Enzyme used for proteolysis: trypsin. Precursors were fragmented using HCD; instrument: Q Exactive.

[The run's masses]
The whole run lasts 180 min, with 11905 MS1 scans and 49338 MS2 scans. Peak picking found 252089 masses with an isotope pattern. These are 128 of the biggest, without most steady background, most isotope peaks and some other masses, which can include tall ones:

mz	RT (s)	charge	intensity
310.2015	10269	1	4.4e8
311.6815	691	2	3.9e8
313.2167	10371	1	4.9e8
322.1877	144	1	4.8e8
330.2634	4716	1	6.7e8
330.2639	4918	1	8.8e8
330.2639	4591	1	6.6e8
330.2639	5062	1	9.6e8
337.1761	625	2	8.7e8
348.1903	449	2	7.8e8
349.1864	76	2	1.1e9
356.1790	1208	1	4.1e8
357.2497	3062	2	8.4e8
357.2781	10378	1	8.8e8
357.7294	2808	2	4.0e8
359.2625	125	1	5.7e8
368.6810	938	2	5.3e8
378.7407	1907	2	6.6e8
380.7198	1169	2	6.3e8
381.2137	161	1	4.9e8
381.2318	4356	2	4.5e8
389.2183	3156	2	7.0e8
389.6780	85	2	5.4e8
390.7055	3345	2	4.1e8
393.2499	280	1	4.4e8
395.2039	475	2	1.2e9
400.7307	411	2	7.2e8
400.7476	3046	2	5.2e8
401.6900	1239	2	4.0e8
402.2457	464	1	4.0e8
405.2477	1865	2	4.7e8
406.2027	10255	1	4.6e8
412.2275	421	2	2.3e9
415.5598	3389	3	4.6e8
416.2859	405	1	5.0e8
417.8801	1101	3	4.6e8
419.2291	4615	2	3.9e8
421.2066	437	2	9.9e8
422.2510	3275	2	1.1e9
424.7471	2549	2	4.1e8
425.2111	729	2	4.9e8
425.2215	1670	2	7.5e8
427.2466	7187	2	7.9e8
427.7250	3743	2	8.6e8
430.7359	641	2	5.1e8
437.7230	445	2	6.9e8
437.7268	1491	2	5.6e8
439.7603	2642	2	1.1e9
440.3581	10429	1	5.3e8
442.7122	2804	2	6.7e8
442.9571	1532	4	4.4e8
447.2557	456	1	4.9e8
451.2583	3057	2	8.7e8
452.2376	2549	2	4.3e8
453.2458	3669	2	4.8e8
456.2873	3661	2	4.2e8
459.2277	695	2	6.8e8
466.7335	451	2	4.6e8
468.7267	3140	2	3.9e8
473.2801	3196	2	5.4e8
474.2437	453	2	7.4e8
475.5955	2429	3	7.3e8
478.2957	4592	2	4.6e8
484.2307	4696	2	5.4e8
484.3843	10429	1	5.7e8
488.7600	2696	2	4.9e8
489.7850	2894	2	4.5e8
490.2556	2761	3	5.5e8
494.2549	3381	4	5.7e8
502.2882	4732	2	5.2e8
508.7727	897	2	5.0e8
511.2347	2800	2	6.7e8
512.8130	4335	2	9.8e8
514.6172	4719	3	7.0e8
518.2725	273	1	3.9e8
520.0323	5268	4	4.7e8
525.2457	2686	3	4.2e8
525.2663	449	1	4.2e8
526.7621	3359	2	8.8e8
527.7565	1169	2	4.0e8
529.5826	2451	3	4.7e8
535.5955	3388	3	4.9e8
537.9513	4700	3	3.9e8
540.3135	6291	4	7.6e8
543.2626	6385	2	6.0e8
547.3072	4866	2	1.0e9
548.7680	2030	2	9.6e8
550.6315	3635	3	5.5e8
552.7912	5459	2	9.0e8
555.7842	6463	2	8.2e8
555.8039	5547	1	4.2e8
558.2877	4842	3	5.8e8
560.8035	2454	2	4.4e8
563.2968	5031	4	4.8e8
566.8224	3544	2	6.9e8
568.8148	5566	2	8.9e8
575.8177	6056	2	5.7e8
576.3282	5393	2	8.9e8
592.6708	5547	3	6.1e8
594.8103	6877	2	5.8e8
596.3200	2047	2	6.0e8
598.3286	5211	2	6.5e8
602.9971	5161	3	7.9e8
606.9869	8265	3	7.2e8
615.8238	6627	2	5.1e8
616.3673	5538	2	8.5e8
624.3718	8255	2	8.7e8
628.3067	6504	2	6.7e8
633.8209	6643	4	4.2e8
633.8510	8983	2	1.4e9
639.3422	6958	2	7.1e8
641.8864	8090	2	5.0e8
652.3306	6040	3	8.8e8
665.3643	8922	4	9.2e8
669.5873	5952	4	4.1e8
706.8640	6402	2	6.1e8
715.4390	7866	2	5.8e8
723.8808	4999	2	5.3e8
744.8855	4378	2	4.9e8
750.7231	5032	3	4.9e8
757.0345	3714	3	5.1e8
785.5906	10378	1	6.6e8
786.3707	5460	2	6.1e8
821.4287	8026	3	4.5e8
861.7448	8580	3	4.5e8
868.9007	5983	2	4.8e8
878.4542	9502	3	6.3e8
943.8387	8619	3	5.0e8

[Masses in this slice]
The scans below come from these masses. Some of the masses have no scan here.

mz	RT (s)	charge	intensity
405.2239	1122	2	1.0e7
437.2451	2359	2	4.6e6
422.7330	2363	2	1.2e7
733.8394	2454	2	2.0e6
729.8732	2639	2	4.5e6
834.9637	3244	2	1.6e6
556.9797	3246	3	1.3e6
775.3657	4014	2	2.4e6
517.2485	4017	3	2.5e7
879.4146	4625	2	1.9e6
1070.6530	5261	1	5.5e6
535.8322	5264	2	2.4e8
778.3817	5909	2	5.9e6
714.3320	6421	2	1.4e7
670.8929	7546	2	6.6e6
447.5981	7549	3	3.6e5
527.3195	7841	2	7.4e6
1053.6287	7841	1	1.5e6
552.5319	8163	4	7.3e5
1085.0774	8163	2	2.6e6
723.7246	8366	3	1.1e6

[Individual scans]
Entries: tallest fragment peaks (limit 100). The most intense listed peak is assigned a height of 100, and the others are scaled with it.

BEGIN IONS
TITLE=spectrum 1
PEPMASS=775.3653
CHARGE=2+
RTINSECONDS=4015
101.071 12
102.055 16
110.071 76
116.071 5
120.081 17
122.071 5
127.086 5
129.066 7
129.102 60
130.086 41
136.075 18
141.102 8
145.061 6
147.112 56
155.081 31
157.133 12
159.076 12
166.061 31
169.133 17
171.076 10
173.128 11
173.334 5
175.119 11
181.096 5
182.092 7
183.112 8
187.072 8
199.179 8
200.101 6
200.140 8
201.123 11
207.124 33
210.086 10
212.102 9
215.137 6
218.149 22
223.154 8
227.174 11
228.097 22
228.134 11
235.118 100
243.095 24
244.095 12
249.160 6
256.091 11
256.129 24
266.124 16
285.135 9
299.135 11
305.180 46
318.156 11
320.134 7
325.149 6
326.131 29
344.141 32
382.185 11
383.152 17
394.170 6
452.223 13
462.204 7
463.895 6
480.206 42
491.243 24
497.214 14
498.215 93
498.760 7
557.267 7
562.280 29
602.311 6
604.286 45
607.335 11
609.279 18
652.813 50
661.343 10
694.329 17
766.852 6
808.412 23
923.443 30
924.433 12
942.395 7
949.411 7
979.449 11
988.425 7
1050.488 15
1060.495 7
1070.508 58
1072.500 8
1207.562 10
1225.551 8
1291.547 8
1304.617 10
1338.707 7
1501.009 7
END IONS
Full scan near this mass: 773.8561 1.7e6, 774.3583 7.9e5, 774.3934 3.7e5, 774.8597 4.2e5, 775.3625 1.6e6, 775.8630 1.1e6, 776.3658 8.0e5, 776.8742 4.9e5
Proposed sequence: GSTPHFDFVAGESAK (99%)
Peaks accounted for: 102.055 -> E immonium, 110.071 -> H immonium, 120.081 -> F immonium, 129.102 -> y1-H2O+, 130.086 -> y1-NH3+, 145.061 -> b2+, 147.112 -> y1+, 200.140 -> y2-H2O+, 201.123 -> y2-NH3+, 218.149 -> y2+, 228.097 -> b3-H2O+, 228.134 -> internal-VAG, 305.180 -> y3+, 325.149 -> b4-H2O+, 382.185 -> internal-PHF, 462.204 -> b5-H2O+, 491.243 -> y5+, 497.214 -> internal-PHFD, 562.280 -> y6+, 604.286 -> y11++, 609.279 -> b6-H2O+, 652.813 -> y12++, 661.343 -> y7+, 694.329 -> y13-H2O++, 766.852 -> precursor-NH3++, 808.412 -> y8+, 923.443 -> y9+, 1070.508 -> y10+, 1207.562 -> y11+, 1304.617 -> y12+

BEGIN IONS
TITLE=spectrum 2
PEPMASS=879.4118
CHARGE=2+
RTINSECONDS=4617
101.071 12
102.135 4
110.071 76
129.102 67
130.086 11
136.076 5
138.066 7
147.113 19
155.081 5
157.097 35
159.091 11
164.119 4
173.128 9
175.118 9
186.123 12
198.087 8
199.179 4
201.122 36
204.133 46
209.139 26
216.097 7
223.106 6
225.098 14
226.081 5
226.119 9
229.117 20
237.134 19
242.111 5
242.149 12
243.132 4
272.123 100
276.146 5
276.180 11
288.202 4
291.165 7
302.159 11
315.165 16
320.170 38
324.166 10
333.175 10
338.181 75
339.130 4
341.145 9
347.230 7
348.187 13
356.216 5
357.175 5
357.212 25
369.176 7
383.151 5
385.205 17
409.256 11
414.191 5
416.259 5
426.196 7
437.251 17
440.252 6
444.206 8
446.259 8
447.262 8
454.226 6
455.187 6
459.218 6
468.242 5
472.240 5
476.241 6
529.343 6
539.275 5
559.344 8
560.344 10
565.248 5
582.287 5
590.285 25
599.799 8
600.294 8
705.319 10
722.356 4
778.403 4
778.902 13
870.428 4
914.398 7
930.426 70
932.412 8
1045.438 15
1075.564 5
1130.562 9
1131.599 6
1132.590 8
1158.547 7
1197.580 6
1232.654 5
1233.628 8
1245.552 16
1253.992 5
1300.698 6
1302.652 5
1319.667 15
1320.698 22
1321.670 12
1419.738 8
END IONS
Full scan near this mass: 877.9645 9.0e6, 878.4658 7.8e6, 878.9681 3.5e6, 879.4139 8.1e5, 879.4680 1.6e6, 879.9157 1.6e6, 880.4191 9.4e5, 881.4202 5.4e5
Proposed sequence: GVDLQSLDPQDNQGSGK (99%)
Peaks accounted for: 101.071 -> Q immonium, 129.102 -> a2+, 130.086 -> y1-NH3+, 147.113 -> y1+, 157.097 -> b2+, 186.123 -> y2-H2O+, 204.133 -> y2+, 272.123 -> b3+, 291.165 -> y3+, 341.145 -> internal-DPQ, 348.187 -> y4+, 357.175 -> internal-DLQ, 357.212 -> a4+, 385.205 -> b4+, 444.206 -> internal-DLQS, 454.226 -> internal-LDPQ, 455.187 -> internal-PQDN, 459.218 -> y5-NH3+, 476.241 -> y5+, 582.287 -> b6-H2O+, 590.285 -> y6+, 600.294 -> b6+, 705.319 -> y7+, 870.428 -> precursor-H2O++, 930.426 -> y9+, 1045.438 -> y10+, 1158.547 -> y11+, 1245.552 -> y12+

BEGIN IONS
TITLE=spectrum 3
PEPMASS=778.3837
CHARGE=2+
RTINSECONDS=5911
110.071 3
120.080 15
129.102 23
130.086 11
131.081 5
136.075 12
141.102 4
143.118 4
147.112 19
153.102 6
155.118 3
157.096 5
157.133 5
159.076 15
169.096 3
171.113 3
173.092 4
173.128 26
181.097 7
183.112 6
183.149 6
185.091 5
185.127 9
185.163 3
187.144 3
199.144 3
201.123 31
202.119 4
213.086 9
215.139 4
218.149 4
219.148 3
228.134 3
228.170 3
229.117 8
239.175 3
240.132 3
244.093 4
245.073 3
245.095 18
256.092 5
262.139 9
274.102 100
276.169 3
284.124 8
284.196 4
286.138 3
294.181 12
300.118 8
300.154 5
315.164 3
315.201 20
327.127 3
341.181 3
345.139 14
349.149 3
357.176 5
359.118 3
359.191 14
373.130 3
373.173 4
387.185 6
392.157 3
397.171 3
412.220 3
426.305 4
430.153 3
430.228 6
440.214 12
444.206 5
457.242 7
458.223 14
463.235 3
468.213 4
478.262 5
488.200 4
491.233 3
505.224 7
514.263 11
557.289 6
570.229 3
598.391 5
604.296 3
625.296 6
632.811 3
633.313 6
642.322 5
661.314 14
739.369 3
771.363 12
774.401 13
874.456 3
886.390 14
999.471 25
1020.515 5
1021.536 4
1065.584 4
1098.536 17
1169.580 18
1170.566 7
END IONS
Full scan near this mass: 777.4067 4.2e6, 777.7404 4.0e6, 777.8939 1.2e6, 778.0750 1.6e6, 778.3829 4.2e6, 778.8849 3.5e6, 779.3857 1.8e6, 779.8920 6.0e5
Proposed sequence: TGDIAVIDEQGYFK (99%)
Peaks accounted for: 120.080 -> F immonium, 129.102 -> y1-H2O+, 130.086 -> y1-NH3+, 131.081 -> a2+, 136.075 -> Y immonium, 143.118 -> internal-AV-CO, 147.112 -> y1+, 157.133 -> internal-IA-CO, 159.076 -> b2+, 171.113 -> internal-AV, 185.127 -> internal-IA, 201.123 -> internal-DI-CO, 229.117 -> internal-DI, 245.073 -> internal-DE, 256.092 -> b3-H2O+, 274.102 -> b3+, 276.169 -> y2-H2O+, 284.196 -> internal-IAV, 286.138 -> internal-GDI, 294.181 -> y2+, 300.154 -> internal-DIA, 349.149 -> internal-QGY, 357.176 -> internal-GDIA, 359.191 -> a4+, 387.185 -> b4+, 430.153 -> internal-DEQG, 430.228 -> a5+, 440.214 -> b5-H2O+, 457.242 -> y3+, 458.223 -> b5+, 491.233 -> y8-H2O++, 514.263 -> y4+, 557.289 -> b6+, 625.296 -> y5-NH3+, 642.322 -> y5+, 771.363 -> y6+, 886.390 -> y7+, 999.471 -> y8+, 1098.536 -> y9+, 1169.580 -> y10+

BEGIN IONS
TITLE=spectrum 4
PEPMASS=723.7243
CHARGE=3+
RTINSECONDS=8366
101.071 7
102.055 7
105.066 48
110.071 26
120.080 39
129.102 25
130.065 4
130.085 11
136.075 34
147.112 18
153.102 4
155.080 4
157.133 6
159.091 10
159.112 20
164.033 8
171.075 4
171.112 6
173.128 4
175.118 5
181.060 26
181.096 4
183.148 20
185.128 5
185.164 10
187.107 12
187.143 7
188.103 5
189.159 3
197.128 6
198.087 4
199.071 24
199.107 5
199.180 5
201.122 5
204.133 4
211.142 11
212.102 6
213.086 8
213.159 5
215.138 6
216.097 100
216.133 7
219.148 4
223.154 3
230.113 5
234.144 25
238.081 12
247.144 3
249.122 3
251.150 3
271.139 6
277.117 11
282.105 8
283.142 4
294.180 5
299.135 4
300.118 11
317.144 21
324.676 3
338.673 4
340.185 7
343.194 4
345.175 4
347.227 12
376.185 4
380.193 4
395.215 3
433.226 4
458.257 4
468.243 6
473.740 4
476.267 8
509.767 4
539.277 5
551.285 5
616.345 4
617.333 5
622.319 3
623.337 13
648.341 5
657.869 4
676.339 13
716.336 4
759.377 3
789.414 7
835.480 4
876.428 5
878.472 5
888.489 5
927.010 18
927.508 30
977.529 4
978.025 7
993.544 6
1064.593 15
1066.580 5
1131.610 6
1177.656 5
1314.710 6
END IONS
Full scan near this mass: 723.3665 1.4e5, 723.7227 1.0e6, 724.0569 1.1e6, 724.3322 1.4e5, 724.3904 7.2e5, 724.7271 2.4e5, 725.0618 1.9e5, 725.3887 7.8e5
Proposed sequence: SQTPIEQAHIASAIVFELSK (99%)
Peaks accounted for: 101.071 -> Q immonium, 102.055 -> E immonium, 110.071 -> H immonium, 120.080 -> F immonium, 129.102 -> y1-H2O+, 130.085 -> y1-NH3+, 147.112 -> y1+, 188.103 -> a2+, 198.087 -> b2-H2O+, 199.071 -> b2-NH3+, 212.102 -> internal-ASA-H2O, 216.097 -> b2+, 216.133 -> y2-H2O+, 230.113 -> internal-ASA, 234.144 -> y2+, 299.135 -> b3-H2O+, 300.118 -> b3-NH3+, 317.144 -> b3+, 340.185 -> internal-PIE, 343.194 -> internal-IASA, 347.227 -> y3+, 376.185 -> internal-VFE, 458.257 -> y4-H2O+, 468.243 -> internal-PIEQ, 476.267 -> y4+, 539.277 -> internal-PIEQA, 623.337 -> y5+, 657.869 -> y12++, 676.339 -> internal-PIEQAH, 835.480 -> y7+, 878.472 -> y16++, 927.010 -> y17++, 927.508 -> y17++ isotope, 977.529 -> y18++, 978.025 -> y18++ isotope, 1064.593 -> y10+

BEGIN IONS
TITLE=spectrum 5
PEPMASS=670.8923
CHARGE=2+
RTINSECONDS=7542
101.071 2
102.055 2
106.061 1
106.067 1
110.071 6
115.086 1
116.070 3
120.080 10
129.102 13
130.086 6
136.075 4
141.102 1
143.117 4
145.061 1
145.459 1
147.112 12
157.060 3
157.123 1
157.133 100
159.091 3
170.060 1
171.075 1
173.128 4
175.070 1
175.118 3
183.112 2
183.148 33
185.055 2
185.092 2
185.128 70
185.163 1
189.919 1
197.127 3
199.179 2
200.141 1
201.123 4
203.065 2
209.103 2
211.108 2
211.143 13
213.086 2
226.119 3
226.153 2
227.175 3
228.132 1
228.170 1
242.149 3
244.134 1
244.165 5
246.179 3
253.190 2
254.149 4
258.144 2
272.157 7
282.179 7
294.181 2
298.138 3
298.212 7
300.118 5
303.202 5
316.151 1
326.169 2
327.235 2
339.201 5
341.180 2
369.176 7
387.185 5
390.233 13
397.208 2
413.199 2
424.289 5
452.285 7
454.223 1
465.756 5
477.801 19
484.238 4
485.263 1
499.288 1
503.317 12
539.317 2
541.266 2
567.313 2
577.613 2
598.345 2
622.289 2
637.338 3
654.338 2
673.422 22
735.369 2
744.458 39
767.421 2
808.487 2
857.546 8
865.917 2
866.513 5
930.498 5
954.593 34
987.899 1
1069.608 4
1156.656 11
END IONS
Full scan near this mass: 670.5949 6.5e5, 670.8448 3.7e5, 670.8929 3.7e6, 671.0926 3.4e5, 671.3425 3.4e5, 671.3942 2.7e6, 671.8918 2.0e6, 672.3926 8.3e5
Proposed sequence: ALSDPIAGIISGVK (99%)
Peaks accounted for: 129.102 -> y1-H2O+, 130.086 -> y1-NH3+, 145.061 -> internal-SG, 147.112 -> y1+, 157.133 -> a2+, 173.128 -> internal-LS-CO, 175.070 -> internal-SD-CO, 183.112 -> internal-LS-H2O, 183.148 -> internal-PI-CO, 185.055 -> internal-SD-H2O, 185.092 -> internal-DP-CO, 185.128 -> b2+, 199.179 -> internal-II-CO, 201.123 -> internal-LS, 203.065 -> internal-SD, 211.143 -> internal-PI, 213.086 -> internal-DP, 227.175 -> internal-II, 228.170 -> y2-H2O+, 242.149 -> internal-IAG, 244.165 -> a3+, 246.179 -> y2+, 254.149 -> b3-H2O+, 258.144 -> internal-ISG, 272.157 -> b3+, 282.179 -> internal-PIA, 298.138 -> internal-LSD-H2O, 300.118 -> internal-SDP, 303.202 -> y3+, 316.151 -> internal-LSD, 326.169 -> internal-DPI, 339.201 -> internal-PIAG, 369.176 -> b4-H2O+, 387.185 -> b4+, 390.233 -> y4+, 397.208 -> internal-DPIA, 413.199 -> internal-LSDP, 452.285 -> internal-PIAGI, 477.801 -> y10++, 484.238 -> b5+, 503.317 -> y5+, 673.422 -> y7+, 744.458 -> y8+, 857.546 -> y9+, 954.593 -> y10+, 1156.656 -> y12+

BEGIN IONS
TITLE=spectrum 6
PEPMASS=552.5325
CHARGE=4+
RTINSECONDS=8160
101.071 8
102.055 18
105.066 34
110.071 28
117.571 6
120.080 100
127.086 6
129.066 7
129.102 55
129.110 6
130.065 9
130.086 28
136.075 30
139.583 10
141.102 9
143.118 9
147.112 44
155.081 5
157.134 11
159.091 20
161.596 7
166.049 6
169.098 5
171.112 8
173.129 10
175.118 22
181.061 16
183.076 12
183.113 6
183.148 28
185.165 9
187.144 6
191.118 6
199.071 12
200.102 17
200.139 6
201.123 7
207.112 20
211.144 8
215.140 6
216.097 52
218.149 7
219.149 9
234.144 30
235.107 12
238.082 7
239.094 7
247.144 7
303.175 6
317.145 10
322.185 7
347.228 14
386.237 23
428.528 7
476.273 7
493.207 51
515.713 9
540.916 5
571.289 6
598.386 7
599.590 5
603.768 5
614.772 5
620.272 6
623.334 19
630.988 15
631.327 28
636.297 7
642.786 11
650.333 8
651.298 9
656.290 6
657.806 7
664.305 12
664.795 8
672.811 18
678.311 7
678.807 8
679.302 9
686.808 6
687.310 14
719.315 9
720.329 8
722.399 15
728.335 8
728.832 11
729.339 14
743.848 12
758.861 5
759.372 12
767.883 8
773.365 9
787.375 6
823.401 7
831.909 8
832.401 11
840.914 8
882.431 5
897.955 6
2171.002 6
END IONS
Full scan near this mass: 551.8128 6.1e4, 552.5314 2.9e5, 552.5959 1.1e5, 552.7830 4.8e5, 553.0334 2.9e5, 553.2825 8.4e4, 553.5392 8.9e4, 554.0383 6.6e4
Compared with scan 4, the neutral mass is about 37.95 Da heavier. Recurring here: that scan's b2+, b3+, y1+, y2+, y3+, y4+ and y5+.
Proposed sequence: SQTPIEQAHIASAIVFELSK plus a potassium ion in place of a proton (+37.956 Da), site not determined (90%)
Peaks accounted for: 101.071 -> Q immonium, 102.055 -> E immonium, 110.071 -> H immonium, 120.080 -> F immonium, 129.102 -> y1-H2O+, 130.086 -> y1-NH3+, 147.112 -> y1+, 199.071 -> b2-NH3+, 216.097 -> b2+, 234.144 -> y2+, 317.145 -> b3+, 322.185 -> internal-AHI, 347.228 -> y3+, 476.273 -> y4+, 515.713 -> b9++, 623.334 -> y5+, 630.988 -> y17+++, 631.327 -> y17+++ isotope, 642.786 -> b12-NH3++, 651.298 -> b12++, 678.311 -> b13-NH3++, 678.807 -> b13-NH3++ isotope, 679.302 -> b13-NH3++ 2nd isotope, 686.808 -> b13++, 722.399 -> y6+, 831.909 -> y15-H2O++, 832.401 -> y15-NH3++, 840.914 -> y15++

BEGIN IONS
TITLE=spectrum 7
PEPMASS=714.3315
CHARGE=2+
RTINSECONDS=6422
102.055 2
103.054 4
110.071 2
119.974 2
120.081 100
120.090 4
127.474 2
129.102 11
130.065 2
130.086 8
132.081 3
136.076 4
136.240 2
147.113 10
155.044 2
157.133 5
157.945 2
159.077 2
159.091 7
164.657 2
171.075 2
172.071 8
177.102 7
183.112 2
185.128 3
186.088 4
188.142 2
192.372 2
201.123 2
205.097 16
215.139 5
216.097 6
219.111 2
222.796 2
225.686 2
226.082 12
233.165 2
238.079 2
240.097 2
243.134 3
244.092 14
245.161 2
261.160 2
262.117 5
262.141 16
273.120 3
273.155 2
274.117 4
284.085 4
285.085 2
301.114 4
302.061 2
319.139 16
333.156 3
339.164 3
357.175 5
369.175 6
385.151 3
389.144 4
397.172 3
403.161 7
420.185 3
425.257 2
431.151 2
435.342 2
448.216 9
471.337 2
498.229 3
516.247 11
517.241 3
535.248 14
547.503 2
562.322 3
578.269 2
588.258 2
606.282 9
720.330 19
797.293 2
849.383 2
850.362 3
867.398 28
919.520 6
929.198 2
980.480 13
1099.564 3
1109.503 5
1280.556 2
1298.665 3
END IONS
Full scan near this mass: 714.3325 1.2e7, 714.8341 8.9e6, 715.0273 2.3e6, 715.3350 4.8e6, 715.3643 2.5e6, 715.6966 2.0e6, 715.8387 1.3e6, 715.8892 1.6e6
Proposed sequence: FGNEIFNASWN(deam)K (99%)
Peaks accounted for: 102.055 -> E immonium, 120.081 -> F immonium, 129.102 -> y1-H2O+, 130.086 -> y1-NH3+, 147.113 -> y1+, 159.077 -> internal-AS, 159.091 -> W immonium, 172.071 -> internal-GN, 177.102 -> a2+, 186.088 -> internal-NA, 205.097 -> b2+, 215.139 -> internal-EI-CO, 216.097 -> internal-NE-CO, 226.082 -> internal-NE-H2O, 233.165 -> internal-IF-CO, 243.134 -> internal-EI, 244.092 -> internal-NE, 261.160 -> internal-IF, 262.117 -> internal-FN, 262.141 -> y2+, 273.120 -> internal-NAS, 274.117 -> internal-SW, 301.114 -> internal-GNE, 319.139 -> b3+, 333.156 -> internal-FNA, 339.164 -> internal-NEI-H2O, 357.175 -> internal-NEI, 389.144 -> internal-SWN(deam), 420.185 -> internal-FNAS, 431.151 -> b4-NH3+, 448.216 -> y3+, 517.241 -> y4-H2O+, 535.248 -> y4+, 606.282 -> y5+, 720.330 -> y6+, 849.383 -> y7-H2O+, 867.398 -> y7+, 980.480 -> y8+

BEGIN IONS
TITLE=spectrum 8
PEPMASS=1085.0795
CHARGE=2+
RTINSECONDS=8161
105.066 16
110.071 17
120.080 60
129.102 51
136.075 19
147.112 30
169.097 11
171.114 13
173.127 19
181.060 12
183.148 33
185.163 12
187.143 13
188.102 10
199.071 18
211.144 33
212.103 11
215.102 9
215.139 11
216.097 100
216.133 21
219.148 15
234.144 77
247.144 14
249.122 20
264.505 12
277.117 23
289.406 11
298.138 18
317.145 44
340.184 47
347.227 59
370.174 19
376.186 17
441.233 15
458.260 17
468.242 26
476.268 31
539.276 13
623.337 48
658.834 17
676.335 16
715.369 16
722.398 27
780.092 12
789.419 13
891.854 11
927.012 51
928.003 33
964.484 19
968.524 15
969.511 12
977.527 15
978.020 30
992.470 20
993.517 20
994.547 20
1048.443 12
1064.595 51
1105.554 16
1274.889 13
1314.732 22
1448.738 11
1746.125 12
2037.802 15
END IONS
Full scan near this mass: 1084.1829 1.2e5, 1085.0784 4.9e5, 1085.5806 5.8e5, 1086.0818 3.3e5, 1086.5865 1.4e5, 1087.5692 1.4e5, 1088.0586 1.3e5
The same neutral mass as scan 4, at another charge, but 3 min earlier. The peaks in common include scan 4's y1+, y2+, y3+, y4+, y5+, y10+, y17++ and y18++.
Proposed sequence: SQTPIEQAHIASAIVFELSK (99%)
Peaks accounted for: 110.071 -> H immonium, 120.080 -> F immonium, 129.102 -> y1-H2O+, 147.112 -> y1+, 183.148 -> internal-PI-CO, 188.102 -> a2+, 199.071 -> b2-NH3+, 211.144 -> internal-PI, 216.097 -> b2+, 216.133 -> y2-H2O+, 219.148 -> internal-VF-CO, 234.144 -> y2+, 247.144 -> internal-VF, 249.122 -> internal-FE-CO, 277.117 -> internal-FE, 317.145 -> b3+, 340.184 -> internal-PIE, 347.227 -> y3+, 376.186 -> internal-VFE, 441.233 -> internal-TPIE, 458.260 -> y4-H2O+, 468.242 -> internal-PIEQ, 476.268 -> y4+, 539.276 -> internal-PIEQA, 623.337 -> y5+, 658.834 -> b13-H2O++, 676.335 -> internal-PIEQAH, 715.369 -> b14-H2O++, 722.398 -> y6+, 927.012 -> y17++, 964.484 -> a9+, 968.524 -> b18++, 977.527 -> y18++, 978.020 -> y18++ isotope, 992.470 -> b9+, 1064.595 -> y10+, 1105.554 -> b10+, 1314.732 -> y12+

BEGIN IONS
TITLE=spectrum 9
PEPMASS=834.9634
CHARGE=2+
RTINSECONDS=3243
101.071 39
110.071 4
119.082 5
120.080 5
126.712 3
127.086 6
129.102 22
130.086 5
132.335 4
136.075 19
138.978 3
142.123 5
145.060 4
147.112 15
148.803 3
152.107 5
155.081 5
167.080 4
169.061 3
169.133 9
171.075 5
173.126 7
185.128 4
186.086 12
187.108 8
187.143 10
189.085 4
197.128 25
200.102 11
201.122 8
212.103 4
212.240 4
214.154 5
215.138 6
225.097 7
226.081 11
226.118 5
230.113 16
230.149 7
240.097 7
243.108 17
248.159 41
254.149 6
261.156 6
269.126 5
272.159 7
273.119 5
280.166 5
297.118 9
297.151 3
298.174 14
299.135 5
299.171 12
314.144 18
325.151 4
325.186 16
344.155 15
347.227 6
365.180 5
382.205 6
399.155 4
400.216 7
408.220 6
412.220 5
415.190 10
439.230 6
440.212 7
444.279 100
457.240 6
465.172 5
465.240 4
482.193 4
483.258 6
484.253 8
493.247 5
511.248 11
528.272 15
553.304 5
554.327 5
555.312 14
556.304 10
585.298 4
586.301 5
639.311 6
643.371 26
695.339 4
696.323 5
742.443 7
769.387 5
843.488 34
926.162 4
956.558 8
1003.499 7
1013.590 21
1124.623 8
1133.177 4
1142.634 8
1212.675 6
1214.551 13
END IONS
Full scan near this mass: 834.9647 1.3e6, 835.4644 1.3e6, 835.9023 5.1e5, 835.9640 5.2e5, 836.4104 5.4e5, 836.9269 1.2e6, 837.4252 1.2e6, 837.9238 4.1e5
Proposed sequence: LTQNAQGITVAQPVTK (99%)
Peaks accounted for: 101.071 -> Q immonium, 129.102 -> y1-H2O+, 130.086 -> y1-NH3+, 147.112 -> y1+, 173.126 -> internal-TV-CO, 186.086 -> internal-NA, 187.143 -> a2+, 197.128 -> b2-H2O+, 200.102 -> internal-AQ, 201.122 -> internal-TV, 212.103 -> internal-TQ-H2O, 215.138 -> b2+, 226.118 -> internal-QP, 230.113 -> internal-TQ, 230.149 -> y2-H2O+, 243.108 -> internal-QN, 248.159 -> y2+, 254.149 -> internal-GIT-H2O, 272.159 -> internal-GIT, 280.166 -> internal-PVT-H2O, 297.151 -> internal-AQP, 298.174 -> internal-PVT, 299.171 -> internal-QGI, 314.144 -> internal-QNA, 325.186 -> b3-H2O+, 344.155 -> internal-TQN, 347.227 -> y3+, 400.216 -> internal-QGIT, 415.190 -> internal-TQNA, 439.230 -> b4-H2O+, 440.212 -> b4-NH3+, 444.279 -> y4+, 457.240 -> b4+, 511.248 -> b5-NH3+, 528.272 -> b5+, 554.327 -> y5-H2O+, 555.312 -> y5-NH3+, 639.311 -> b6-NH3+, 643.371 -> y6+, 695.339 -> b7-H2O+, 696.323 -> b7-NH3+, 742.443 -> y7+, 843.488 -> y8+, 956.558 -> y9+, 1013.590 -> y10+, 1124.623 -> y11-NH3+, 1212.675 -> y12+

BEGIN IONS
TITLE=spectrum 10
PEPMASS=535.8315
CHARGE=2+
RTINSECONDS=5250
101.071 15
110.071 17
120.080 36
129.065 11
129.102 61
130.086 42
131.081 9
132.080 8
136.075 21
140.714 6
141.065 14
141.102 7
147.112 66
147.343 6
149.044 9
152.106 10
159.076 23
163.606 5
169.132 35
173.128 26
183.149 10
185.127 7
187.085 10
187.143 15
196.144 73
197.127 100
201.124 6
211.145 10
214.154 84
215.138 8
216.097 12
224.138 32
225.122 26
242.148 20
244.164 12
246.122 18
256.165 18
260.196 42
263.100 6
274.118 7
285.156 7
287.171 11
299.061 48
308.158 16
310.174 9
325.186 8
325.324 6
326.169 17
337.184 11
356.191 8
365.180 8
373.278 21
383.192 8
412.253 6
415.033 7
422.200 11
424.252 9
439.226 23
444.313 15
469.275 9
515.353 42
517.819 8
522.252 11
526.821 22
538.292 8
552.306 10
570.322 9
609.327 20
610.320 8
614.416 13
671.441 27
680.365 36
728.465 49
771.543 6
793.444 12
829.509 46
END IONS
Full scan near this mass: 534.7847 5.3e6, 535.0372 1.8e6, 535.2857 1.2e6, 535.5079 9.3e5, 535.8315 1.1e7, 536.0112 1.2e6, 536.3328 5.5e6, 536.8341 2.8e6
Proposed sequence: QLTGGVAALLK (99%)
Peaks accounted for: 101.071 -> a1+, 129.102 -> y1-H2O+, 130.086 -> y1-NH3+, 131.081 -> internal-TG-CO, 141.065 -> internal-TG-H2O, 147.112 -> y1+, 159.076 -> internal-TG, 185.127 -> internal-AL, 187.143 -> internal-LT-CO, 197.127 -> internal-LT-H2O, 214.154 -> a2+, 215.138 -> internal-LT, 216.097 -> internal-TGG, 224.138 -> b2-H2O+, 225.122 -> b2-NH3+, 242.148 -> b2+, 256.165 -> internal-AAL, 260.196 -> y2+, 285.156 -> internal-GGVA, 325.186 -> b3-H2O+, 326.169 -> b3-NH3+, 373.278 -> y3+, 383.192 -> b4-NH3+, 439.226 -> b5-H2O+, 444.313 -> y4+, 515.353 -> y5+, 526.821 -> precursor-H2O++, 538.292 -> b6-H2O+, 609.327 -> b7-H2O+, 610.320 -> b7-NH3+, 614.416 -> y6+, 671.441 -> y7+, 680.365 -> b8-H2O+, 728.465 -> y8+, 793.444 -> b9-H2O+, 829.509 -> y9+

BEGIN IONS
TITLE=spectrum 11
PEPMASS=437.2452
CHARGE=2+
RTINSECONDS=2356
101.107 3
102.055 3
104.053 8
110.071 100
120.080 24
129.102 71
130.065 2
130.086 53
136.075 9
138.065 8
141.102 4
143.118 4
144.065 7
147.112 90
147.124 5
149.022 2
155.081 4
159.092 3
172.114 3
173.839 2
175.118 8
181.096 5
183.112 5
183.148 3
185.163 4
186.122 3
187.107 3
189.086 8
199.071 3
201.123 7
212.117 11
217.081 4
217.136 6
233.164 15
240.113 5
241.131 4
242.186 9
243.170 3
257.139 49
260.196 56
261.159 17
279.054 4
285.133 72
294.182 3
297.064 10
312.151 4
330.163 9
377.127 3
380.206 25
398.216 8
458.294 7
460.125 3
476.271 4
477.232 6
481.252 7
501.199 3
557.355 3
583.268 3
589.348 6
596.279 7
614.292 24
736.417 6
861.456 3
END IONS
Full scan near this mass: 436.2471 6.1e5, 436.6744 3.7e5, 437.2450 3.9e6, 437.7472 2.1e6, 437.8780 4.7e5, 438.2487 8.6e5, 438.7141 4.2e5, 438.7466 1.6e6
Proposed sequence: HFITDIK (98%)
Peaks accounted for: 101.107 -> K immonium, 110.071 -> H immonium, 120.080 -> F immonium, 129.102 -> y1-H2O+, 130.086 -> y1-NH3+, 147.112 -> y1+, 189.086 -> internal-TD-CO, 199.071 -> internal-TD-H2O, 217.081 -> internal-TD, 233.164 -> internal-FI-CO, 241.131 -> b4-H2O++, 242.186 -> y2-H2O+, 243.170 -> y2-NH3+, 257.139 -> a2+, 260.196 -> y2+, 261.159 -> internal-FI, 285.133 -> b2+, 312.151 -> internal-ITD-H2O, 330.163 -> internal-ITD, 380.206 -> b3-H2O+, 398.216 -> b3+, 476.271 -> y4+, 477.232 -> internal-FITD, 481.252 -> b4-H2O+, 589.348 -> y5+, 596.279 -> b5-H2O+, 614.292 -> b5+, 736.417 -> y6+

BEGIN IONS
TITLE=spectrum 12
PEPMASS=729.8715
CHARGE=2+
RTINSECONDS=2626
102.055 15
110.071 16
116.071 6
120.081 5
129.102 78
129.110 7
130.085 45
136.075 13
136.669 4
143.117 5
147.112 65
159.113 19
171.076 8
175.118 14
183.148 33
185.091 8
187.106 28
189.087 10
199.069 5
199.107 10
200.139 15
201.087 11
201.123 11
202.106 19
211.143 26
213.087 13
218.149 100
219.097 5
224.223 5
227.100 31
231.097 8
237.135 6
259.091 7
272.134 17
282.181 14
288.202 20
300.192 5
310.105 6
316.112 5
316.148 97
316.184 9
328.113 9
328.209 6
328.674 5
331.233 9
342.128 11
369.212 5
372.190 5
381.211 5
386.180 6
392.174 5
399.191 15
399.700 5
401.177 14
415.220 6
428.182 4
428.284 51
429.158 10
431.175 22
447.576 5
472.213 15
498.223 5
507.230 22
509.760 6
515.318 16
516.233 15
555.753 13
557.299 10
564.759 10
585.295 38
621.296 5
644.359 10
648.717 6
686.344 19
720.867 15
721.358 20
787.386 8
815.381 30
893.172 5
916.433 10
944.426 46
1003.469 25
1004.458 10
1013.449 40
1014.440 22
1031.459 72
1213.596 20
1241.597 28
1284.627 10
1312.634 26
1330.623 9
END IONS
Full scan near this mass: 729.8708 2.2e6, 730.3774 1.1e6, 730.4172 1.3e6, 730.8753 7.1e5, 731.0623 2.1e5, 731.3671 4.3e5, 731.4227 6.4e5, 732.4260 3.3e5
Proposed sequence: RDEAITEESPLAK (99%)
Peaks accounted for: 102.055 -> E immonium, 129.102 -> y1-H2O+, 130.085 -> y1-NH3+, 147.112 -> y1+, 183.148 -> internal-PL-CO, 185.091 -> internal-SP, 200.139 -> y2-H2O+, 201.087 -> internal-EA, 201.123 -> y2-NH3+, 211.143 -> internal-PL, 213.087 -> internal-TE-H2O, 218.149 -> y2+, 231.097 -> internal-TE, 259.091 -> internal-EE, 272.134 -> b2+, 282.181 -> internal-PLA, 316.112 -> internal-DEA, 331.233 -> y3+, 369.212 -> internal-SPLA, 399.191 -> b7-H2O++, 401.177 -> b3+, 428.284 -> y4+, 472.213 -> b4+, 507.230 -> b9-H2O++, 515.318 -> y5+, 516.233 -> b9++, 555.753 -> b10-H2O++, 557.299 -> a5+, 564.759 -> b10++, 585.295 -> b5+, 621.296 -> b11++, 644.359 -> y6+, 686.344 -> b6+, 720.867 -> precursor-H2O++, 721.358 -> precursor-NH3++, 787.386 -> a7+, 815.381 -> b7+, 916.433 -> a8+, 944.426 -> b8+, 1003.469 -> a9+, 1013.449 -> b9-H2O+, 1014.440 -> b9-NH3+, 1031.459 -> b9+, 1213.596 -> a11+, 1241.597 -> b11+, 1284.627 -> y12-H2O+, 1312.634 -> b12+

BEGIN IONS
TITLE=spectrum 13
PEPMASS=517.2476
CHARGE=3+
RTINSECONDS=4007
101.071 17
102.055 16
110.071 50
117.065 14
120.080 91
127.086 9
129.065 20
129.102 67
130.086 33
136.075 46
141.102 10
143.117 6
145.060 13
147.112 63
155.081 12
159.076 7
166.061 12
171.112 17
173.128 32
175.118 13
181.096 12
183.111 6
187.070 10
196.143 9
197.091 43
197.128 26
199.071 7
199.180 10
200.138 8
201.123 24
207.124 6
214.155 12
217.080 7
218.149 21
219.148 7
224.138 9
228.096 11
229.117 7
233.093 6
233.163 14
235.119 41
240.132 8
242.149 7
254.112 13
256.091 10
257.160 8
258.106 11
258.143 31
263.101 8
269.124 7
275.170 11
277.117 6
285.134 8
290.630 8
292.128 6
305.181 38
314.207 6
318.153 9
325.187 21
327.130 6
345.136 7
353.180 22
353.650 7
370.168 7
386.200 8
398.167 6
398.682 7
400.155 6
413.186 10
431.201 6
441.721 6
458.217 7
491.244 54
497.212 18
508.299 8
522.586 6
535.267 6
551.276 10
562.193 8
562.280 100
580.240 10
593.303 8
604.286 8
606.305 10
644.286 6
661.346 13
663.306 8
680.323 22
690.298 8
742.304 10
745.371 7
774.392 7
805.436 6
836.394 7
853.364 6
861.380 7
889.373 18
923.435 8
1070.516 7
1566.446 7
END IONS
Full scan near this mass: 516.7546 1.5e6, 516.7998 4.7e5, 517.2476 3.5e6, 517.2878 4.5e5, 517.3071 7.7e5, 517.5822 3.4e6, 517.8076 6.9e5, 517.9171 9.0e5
The same neutral mass as scan 1, in a different charge state and at about the same time. Shared peaks include scan 1's y2+, y3+, y5+, y6+, y7+, y9+, y10+ and y11++.
Proposed sequence: GSTPHFDFVAGESAK (99%)
Peaks accounted for: 102.055 -> E immonium, 110.071 -> H immonium, 117.065 -> a2+, 120.080 -> F immonium, 129.102 -> y1-H2O+, 130.086 -> y1-NH3+, 145.060 -> b2+, 147.112 -> y1+, 200.138 -> y2-H2O+, 201.123 -> y2-NH3+, 218.149 -> y2+, 228.096 -> b3-H2O+, 258.106 -> internal-AGE, 305.181 -> y3+, 345.136 -> internal-AGES, 491.244 -> y5+, 497.212 -> internal-PHFD, 562.280 -> y6+, 604.286 -> y11++, 661.346 -> y7+, 742.304 -> b7+, 861.380 -> a8+, 889.373 -> b8+, 923.435 -> y9+, 1070.516 -> y10+

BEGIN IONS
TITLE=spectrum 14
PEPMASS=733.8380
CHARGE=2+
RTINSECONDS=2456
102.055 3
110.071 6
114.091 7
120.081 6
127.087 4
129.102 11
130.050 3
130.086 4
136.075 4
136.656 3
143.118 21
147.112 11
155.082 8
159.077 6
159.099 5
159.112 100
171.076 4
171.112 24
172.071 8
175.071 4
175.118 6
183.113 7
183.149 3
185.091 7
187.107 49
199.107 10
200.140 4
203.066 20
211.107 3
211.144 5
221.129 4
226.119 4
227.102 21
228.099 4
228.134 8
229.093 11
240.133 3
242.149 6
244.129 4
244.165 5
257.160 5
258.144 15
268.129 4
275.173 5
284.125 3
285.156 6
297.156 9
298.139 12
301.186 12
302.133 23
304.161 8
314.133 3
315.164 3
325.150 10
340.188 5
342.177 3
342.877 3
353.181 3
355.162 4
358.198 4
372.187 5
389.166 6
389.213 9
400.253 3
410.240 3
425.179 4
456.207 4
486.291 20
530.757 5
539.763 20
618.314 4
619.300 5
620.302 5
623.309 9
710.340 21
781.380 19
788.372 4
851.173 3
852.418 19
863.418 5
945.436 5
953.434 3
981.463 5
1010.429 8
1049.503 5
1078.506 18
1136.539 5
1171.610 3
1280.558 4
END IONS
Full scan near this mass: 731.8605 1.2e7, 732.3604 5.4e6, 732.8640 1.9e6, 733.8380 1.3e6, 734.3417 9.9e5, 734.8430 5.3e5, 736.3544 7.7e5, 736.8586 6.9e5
Proposed sequence: SVDSPEAASSFNQK (99%)
Peaks accounted for: 102.055 -> E immonium, 120.081 -> F immonium, 129.102 -> y1-H2O+, 130.086 -> y1-NH3+, 147.112 -> y1+, 159.077 -> internal-AS, 159.112 -> a2+, 175.071 -> internal-SS, 185.091 -> internal-SP, 187.107 -> b2+, 199.107 -> internal-PE-CO, 203.066 -> internal-DS, 227.102 -> internal-PE, 257.160 -> y2-H2O+, 258.144 -> y2-NH3+, 275.173 -> y2+, 284.125 -> b3-H2O+, 298.139 -> internal-PEA, 302.133 -> b3+, 314.133 -> internal-SPE, 372.187 -> y3-NH3+, 389.166 -> b4+, 389.213 -> y3+, 456.207 -> internal-PEAAS, 530.757 -> y10-H2O++, 539.763 -> y10++, 623.309 -> y5+, 710.340 -> y6+, 781.380 -> y7+, 852.418 -> y8+, 981.463 -> y9+, 1078.506 -> y10+, 1280.558 -> y12+

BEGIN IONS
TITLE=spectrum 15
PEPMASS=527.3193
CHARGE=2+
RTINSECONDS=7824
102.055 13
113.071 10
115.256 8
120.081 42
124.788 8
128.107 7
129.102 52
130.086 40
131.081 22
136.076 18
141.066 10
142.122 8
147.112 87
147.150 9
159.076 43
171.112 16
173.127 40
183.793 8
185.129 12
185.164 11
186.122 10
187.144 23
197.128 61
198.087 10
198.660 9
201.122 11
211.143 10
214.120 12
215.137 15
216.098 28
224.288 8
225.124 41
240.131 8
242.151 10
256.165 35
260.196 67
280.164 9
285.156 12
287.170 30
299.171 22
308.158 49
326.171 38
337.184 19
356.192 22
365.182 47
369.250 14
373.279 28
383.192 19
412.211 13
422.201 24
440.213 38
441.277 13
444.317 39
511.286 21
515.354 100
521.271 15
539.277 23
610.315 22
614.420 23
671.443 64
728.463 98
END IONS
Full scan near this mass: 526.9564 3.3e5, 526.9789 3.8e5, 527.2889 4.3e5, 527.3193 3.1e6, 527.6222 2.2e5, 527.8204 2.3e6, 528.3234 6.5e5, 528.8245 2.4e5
Against scan 10, the neutral mass is about 17.02 Da lighter. Shared peaks include that scan's y1+, y2+, y3+, y4+, y5+, y6+, y7+ and y8+. Moved by the same mass: scan 10's b2+ to 225.124.
Proposed sequence: (pyro)-QLTGGVAALLK (99%)
Peaks accounted for: 129.102 -> y1-H2O+, 130.086 -> y1-NH3+, 131.081 -> internal-TG-CO, 141.066 -> internal-TG-H2O, 147.112 -> y1+, 159.076 -> internal-TG, 171.112 -> internal-VA, 185.129 -> internal-AL, 187.144 -> internal-LT-CO, 197.128 -> a2+, 198.087 -> internal-TGG-H2O, 214.120 -> internal-GGV, 215.137 -> internal-LT, 216.098 -> internal-TGG, 225.124 -> b2+, 242.151 -> internal-VAA, 256.165 -> internal-AAL, 260.196 -> y2+, 285.156 -> internal-GGVA, 299.171 -> internal-GVAA, 308.158 -> b3-H2O+, 326.171 -> b3+, 365.182 -> b4-H2O+, 369.250 -> internal-AALL, 373.279 -> y3+, 383.192 -> b4+, 422.201 -> b5-H2O+, 440.213 -> b5+, 444.317 -> y4+, 511.286 -> a6+, 515.354 -> y5+, 521.271 -> b6-H2O+, 539.277 -> b6+, 610.315 -> b7+, 614.420 -> y6+, 671.443 -> y7+, 728.463 -> y8+

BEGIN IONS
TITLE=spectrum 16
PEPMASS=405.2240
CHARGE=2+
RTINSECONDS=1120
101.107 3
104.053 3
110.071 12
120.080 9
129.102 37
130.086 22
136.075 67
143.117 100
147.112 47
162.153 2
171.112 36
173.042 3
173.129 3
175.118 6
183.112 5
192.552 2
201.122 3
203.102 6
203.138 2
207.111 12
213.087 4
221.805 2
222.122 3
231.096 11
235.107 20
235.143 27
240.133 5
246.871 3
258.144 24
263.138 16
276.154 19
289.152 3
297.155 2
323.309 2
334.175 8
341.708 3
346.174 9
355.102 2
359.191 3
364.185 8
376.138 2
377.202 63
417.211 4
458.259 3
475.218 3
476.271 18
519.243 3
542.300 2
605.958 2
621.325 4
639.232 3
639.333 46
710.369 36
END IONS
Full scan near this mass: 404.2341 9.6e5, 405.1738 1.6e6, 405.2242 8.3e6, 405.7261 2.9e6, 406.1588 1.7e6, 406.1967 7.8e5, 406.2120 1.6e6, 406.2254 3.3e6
Proposed sequence: VAYVTEK (99%)
Peaks accounted for: 101.107 -> K immonium, 129.102 -> y1-H2O+, 130.086 -> y1-NH3+, 136.075 -> Y immonium, 143.117 -> a2+, 147.112 -> y1+, 171.112 -> b2+, 173.129 -> internal-VT-CO, 183.112 -> internal-VT-H2O, 201.122 -> internal-VT, 203.102 -> internal-TE-CO, 207.111 -> internal-AY-CO, 213.087 -> internal-TE-H2O, 231.096 -> internal-TE, 235.107 -> internal-AY, 235.143 -> internal-YV-CO, 258.144 -> y2-H2O+, 263.138 -> internal-YV, 276.154 -> y2+, 334.175 -> b3+, 346.174 -> internal-YVT-H2O, 359.191 -> y3-H2O+, 364.185 -> internal-YVT, 377.202 -> y3+, 458.259 -> y4-H2O+, 476.271 -> y4+, 621.325 -> y5-H2O+, 639.333 -> y5+, 710.369 -> y6+

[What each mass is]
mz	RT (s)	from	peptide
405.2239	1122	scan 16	VAYVTEK
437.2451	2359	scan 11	HFITDIK
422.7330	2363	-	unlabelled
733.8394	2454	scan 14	SVDSPEAASSFNQK
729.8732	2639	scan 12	RDEAITEESPLAK
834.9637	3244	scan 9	LTQNAQGITVAQPVTK
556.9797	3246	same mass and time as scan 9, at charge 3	LTQNAQGITVAQPVTK
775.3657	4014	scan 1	GSTPHFDFVAGESAK
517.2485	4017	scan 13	GSTPHFDFVAGESAK
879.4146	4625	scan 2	GVDLQSLDPQDNQGSGK
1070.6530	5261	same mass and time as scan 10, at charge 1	QLTGGVAALLK
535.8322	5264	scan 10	QLTGGVAALLK
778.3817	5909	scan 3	TGDIAVIDEQGYFK
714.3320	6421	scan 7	FGNEIFNASWN(deam)K
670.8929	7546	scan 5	ALSDPIAGIISGVK
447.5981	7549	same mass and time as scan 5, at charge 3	ALSDPIAGIISGVK
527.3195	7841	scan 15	(pyro)-QLTGGVAALLK
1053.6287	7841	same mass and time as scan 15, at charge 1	(pyro)-QLTGGVAALLK
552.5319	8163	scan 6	SQTPIEQAHIASAIVFELSK plus a potassium ion in place of a proton (+37.956 Da), site not determined
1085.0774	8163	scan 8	SQTPIEQAHIASAIVFELSK
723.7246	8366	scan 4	SQTPIEQAHIASAIVFELSK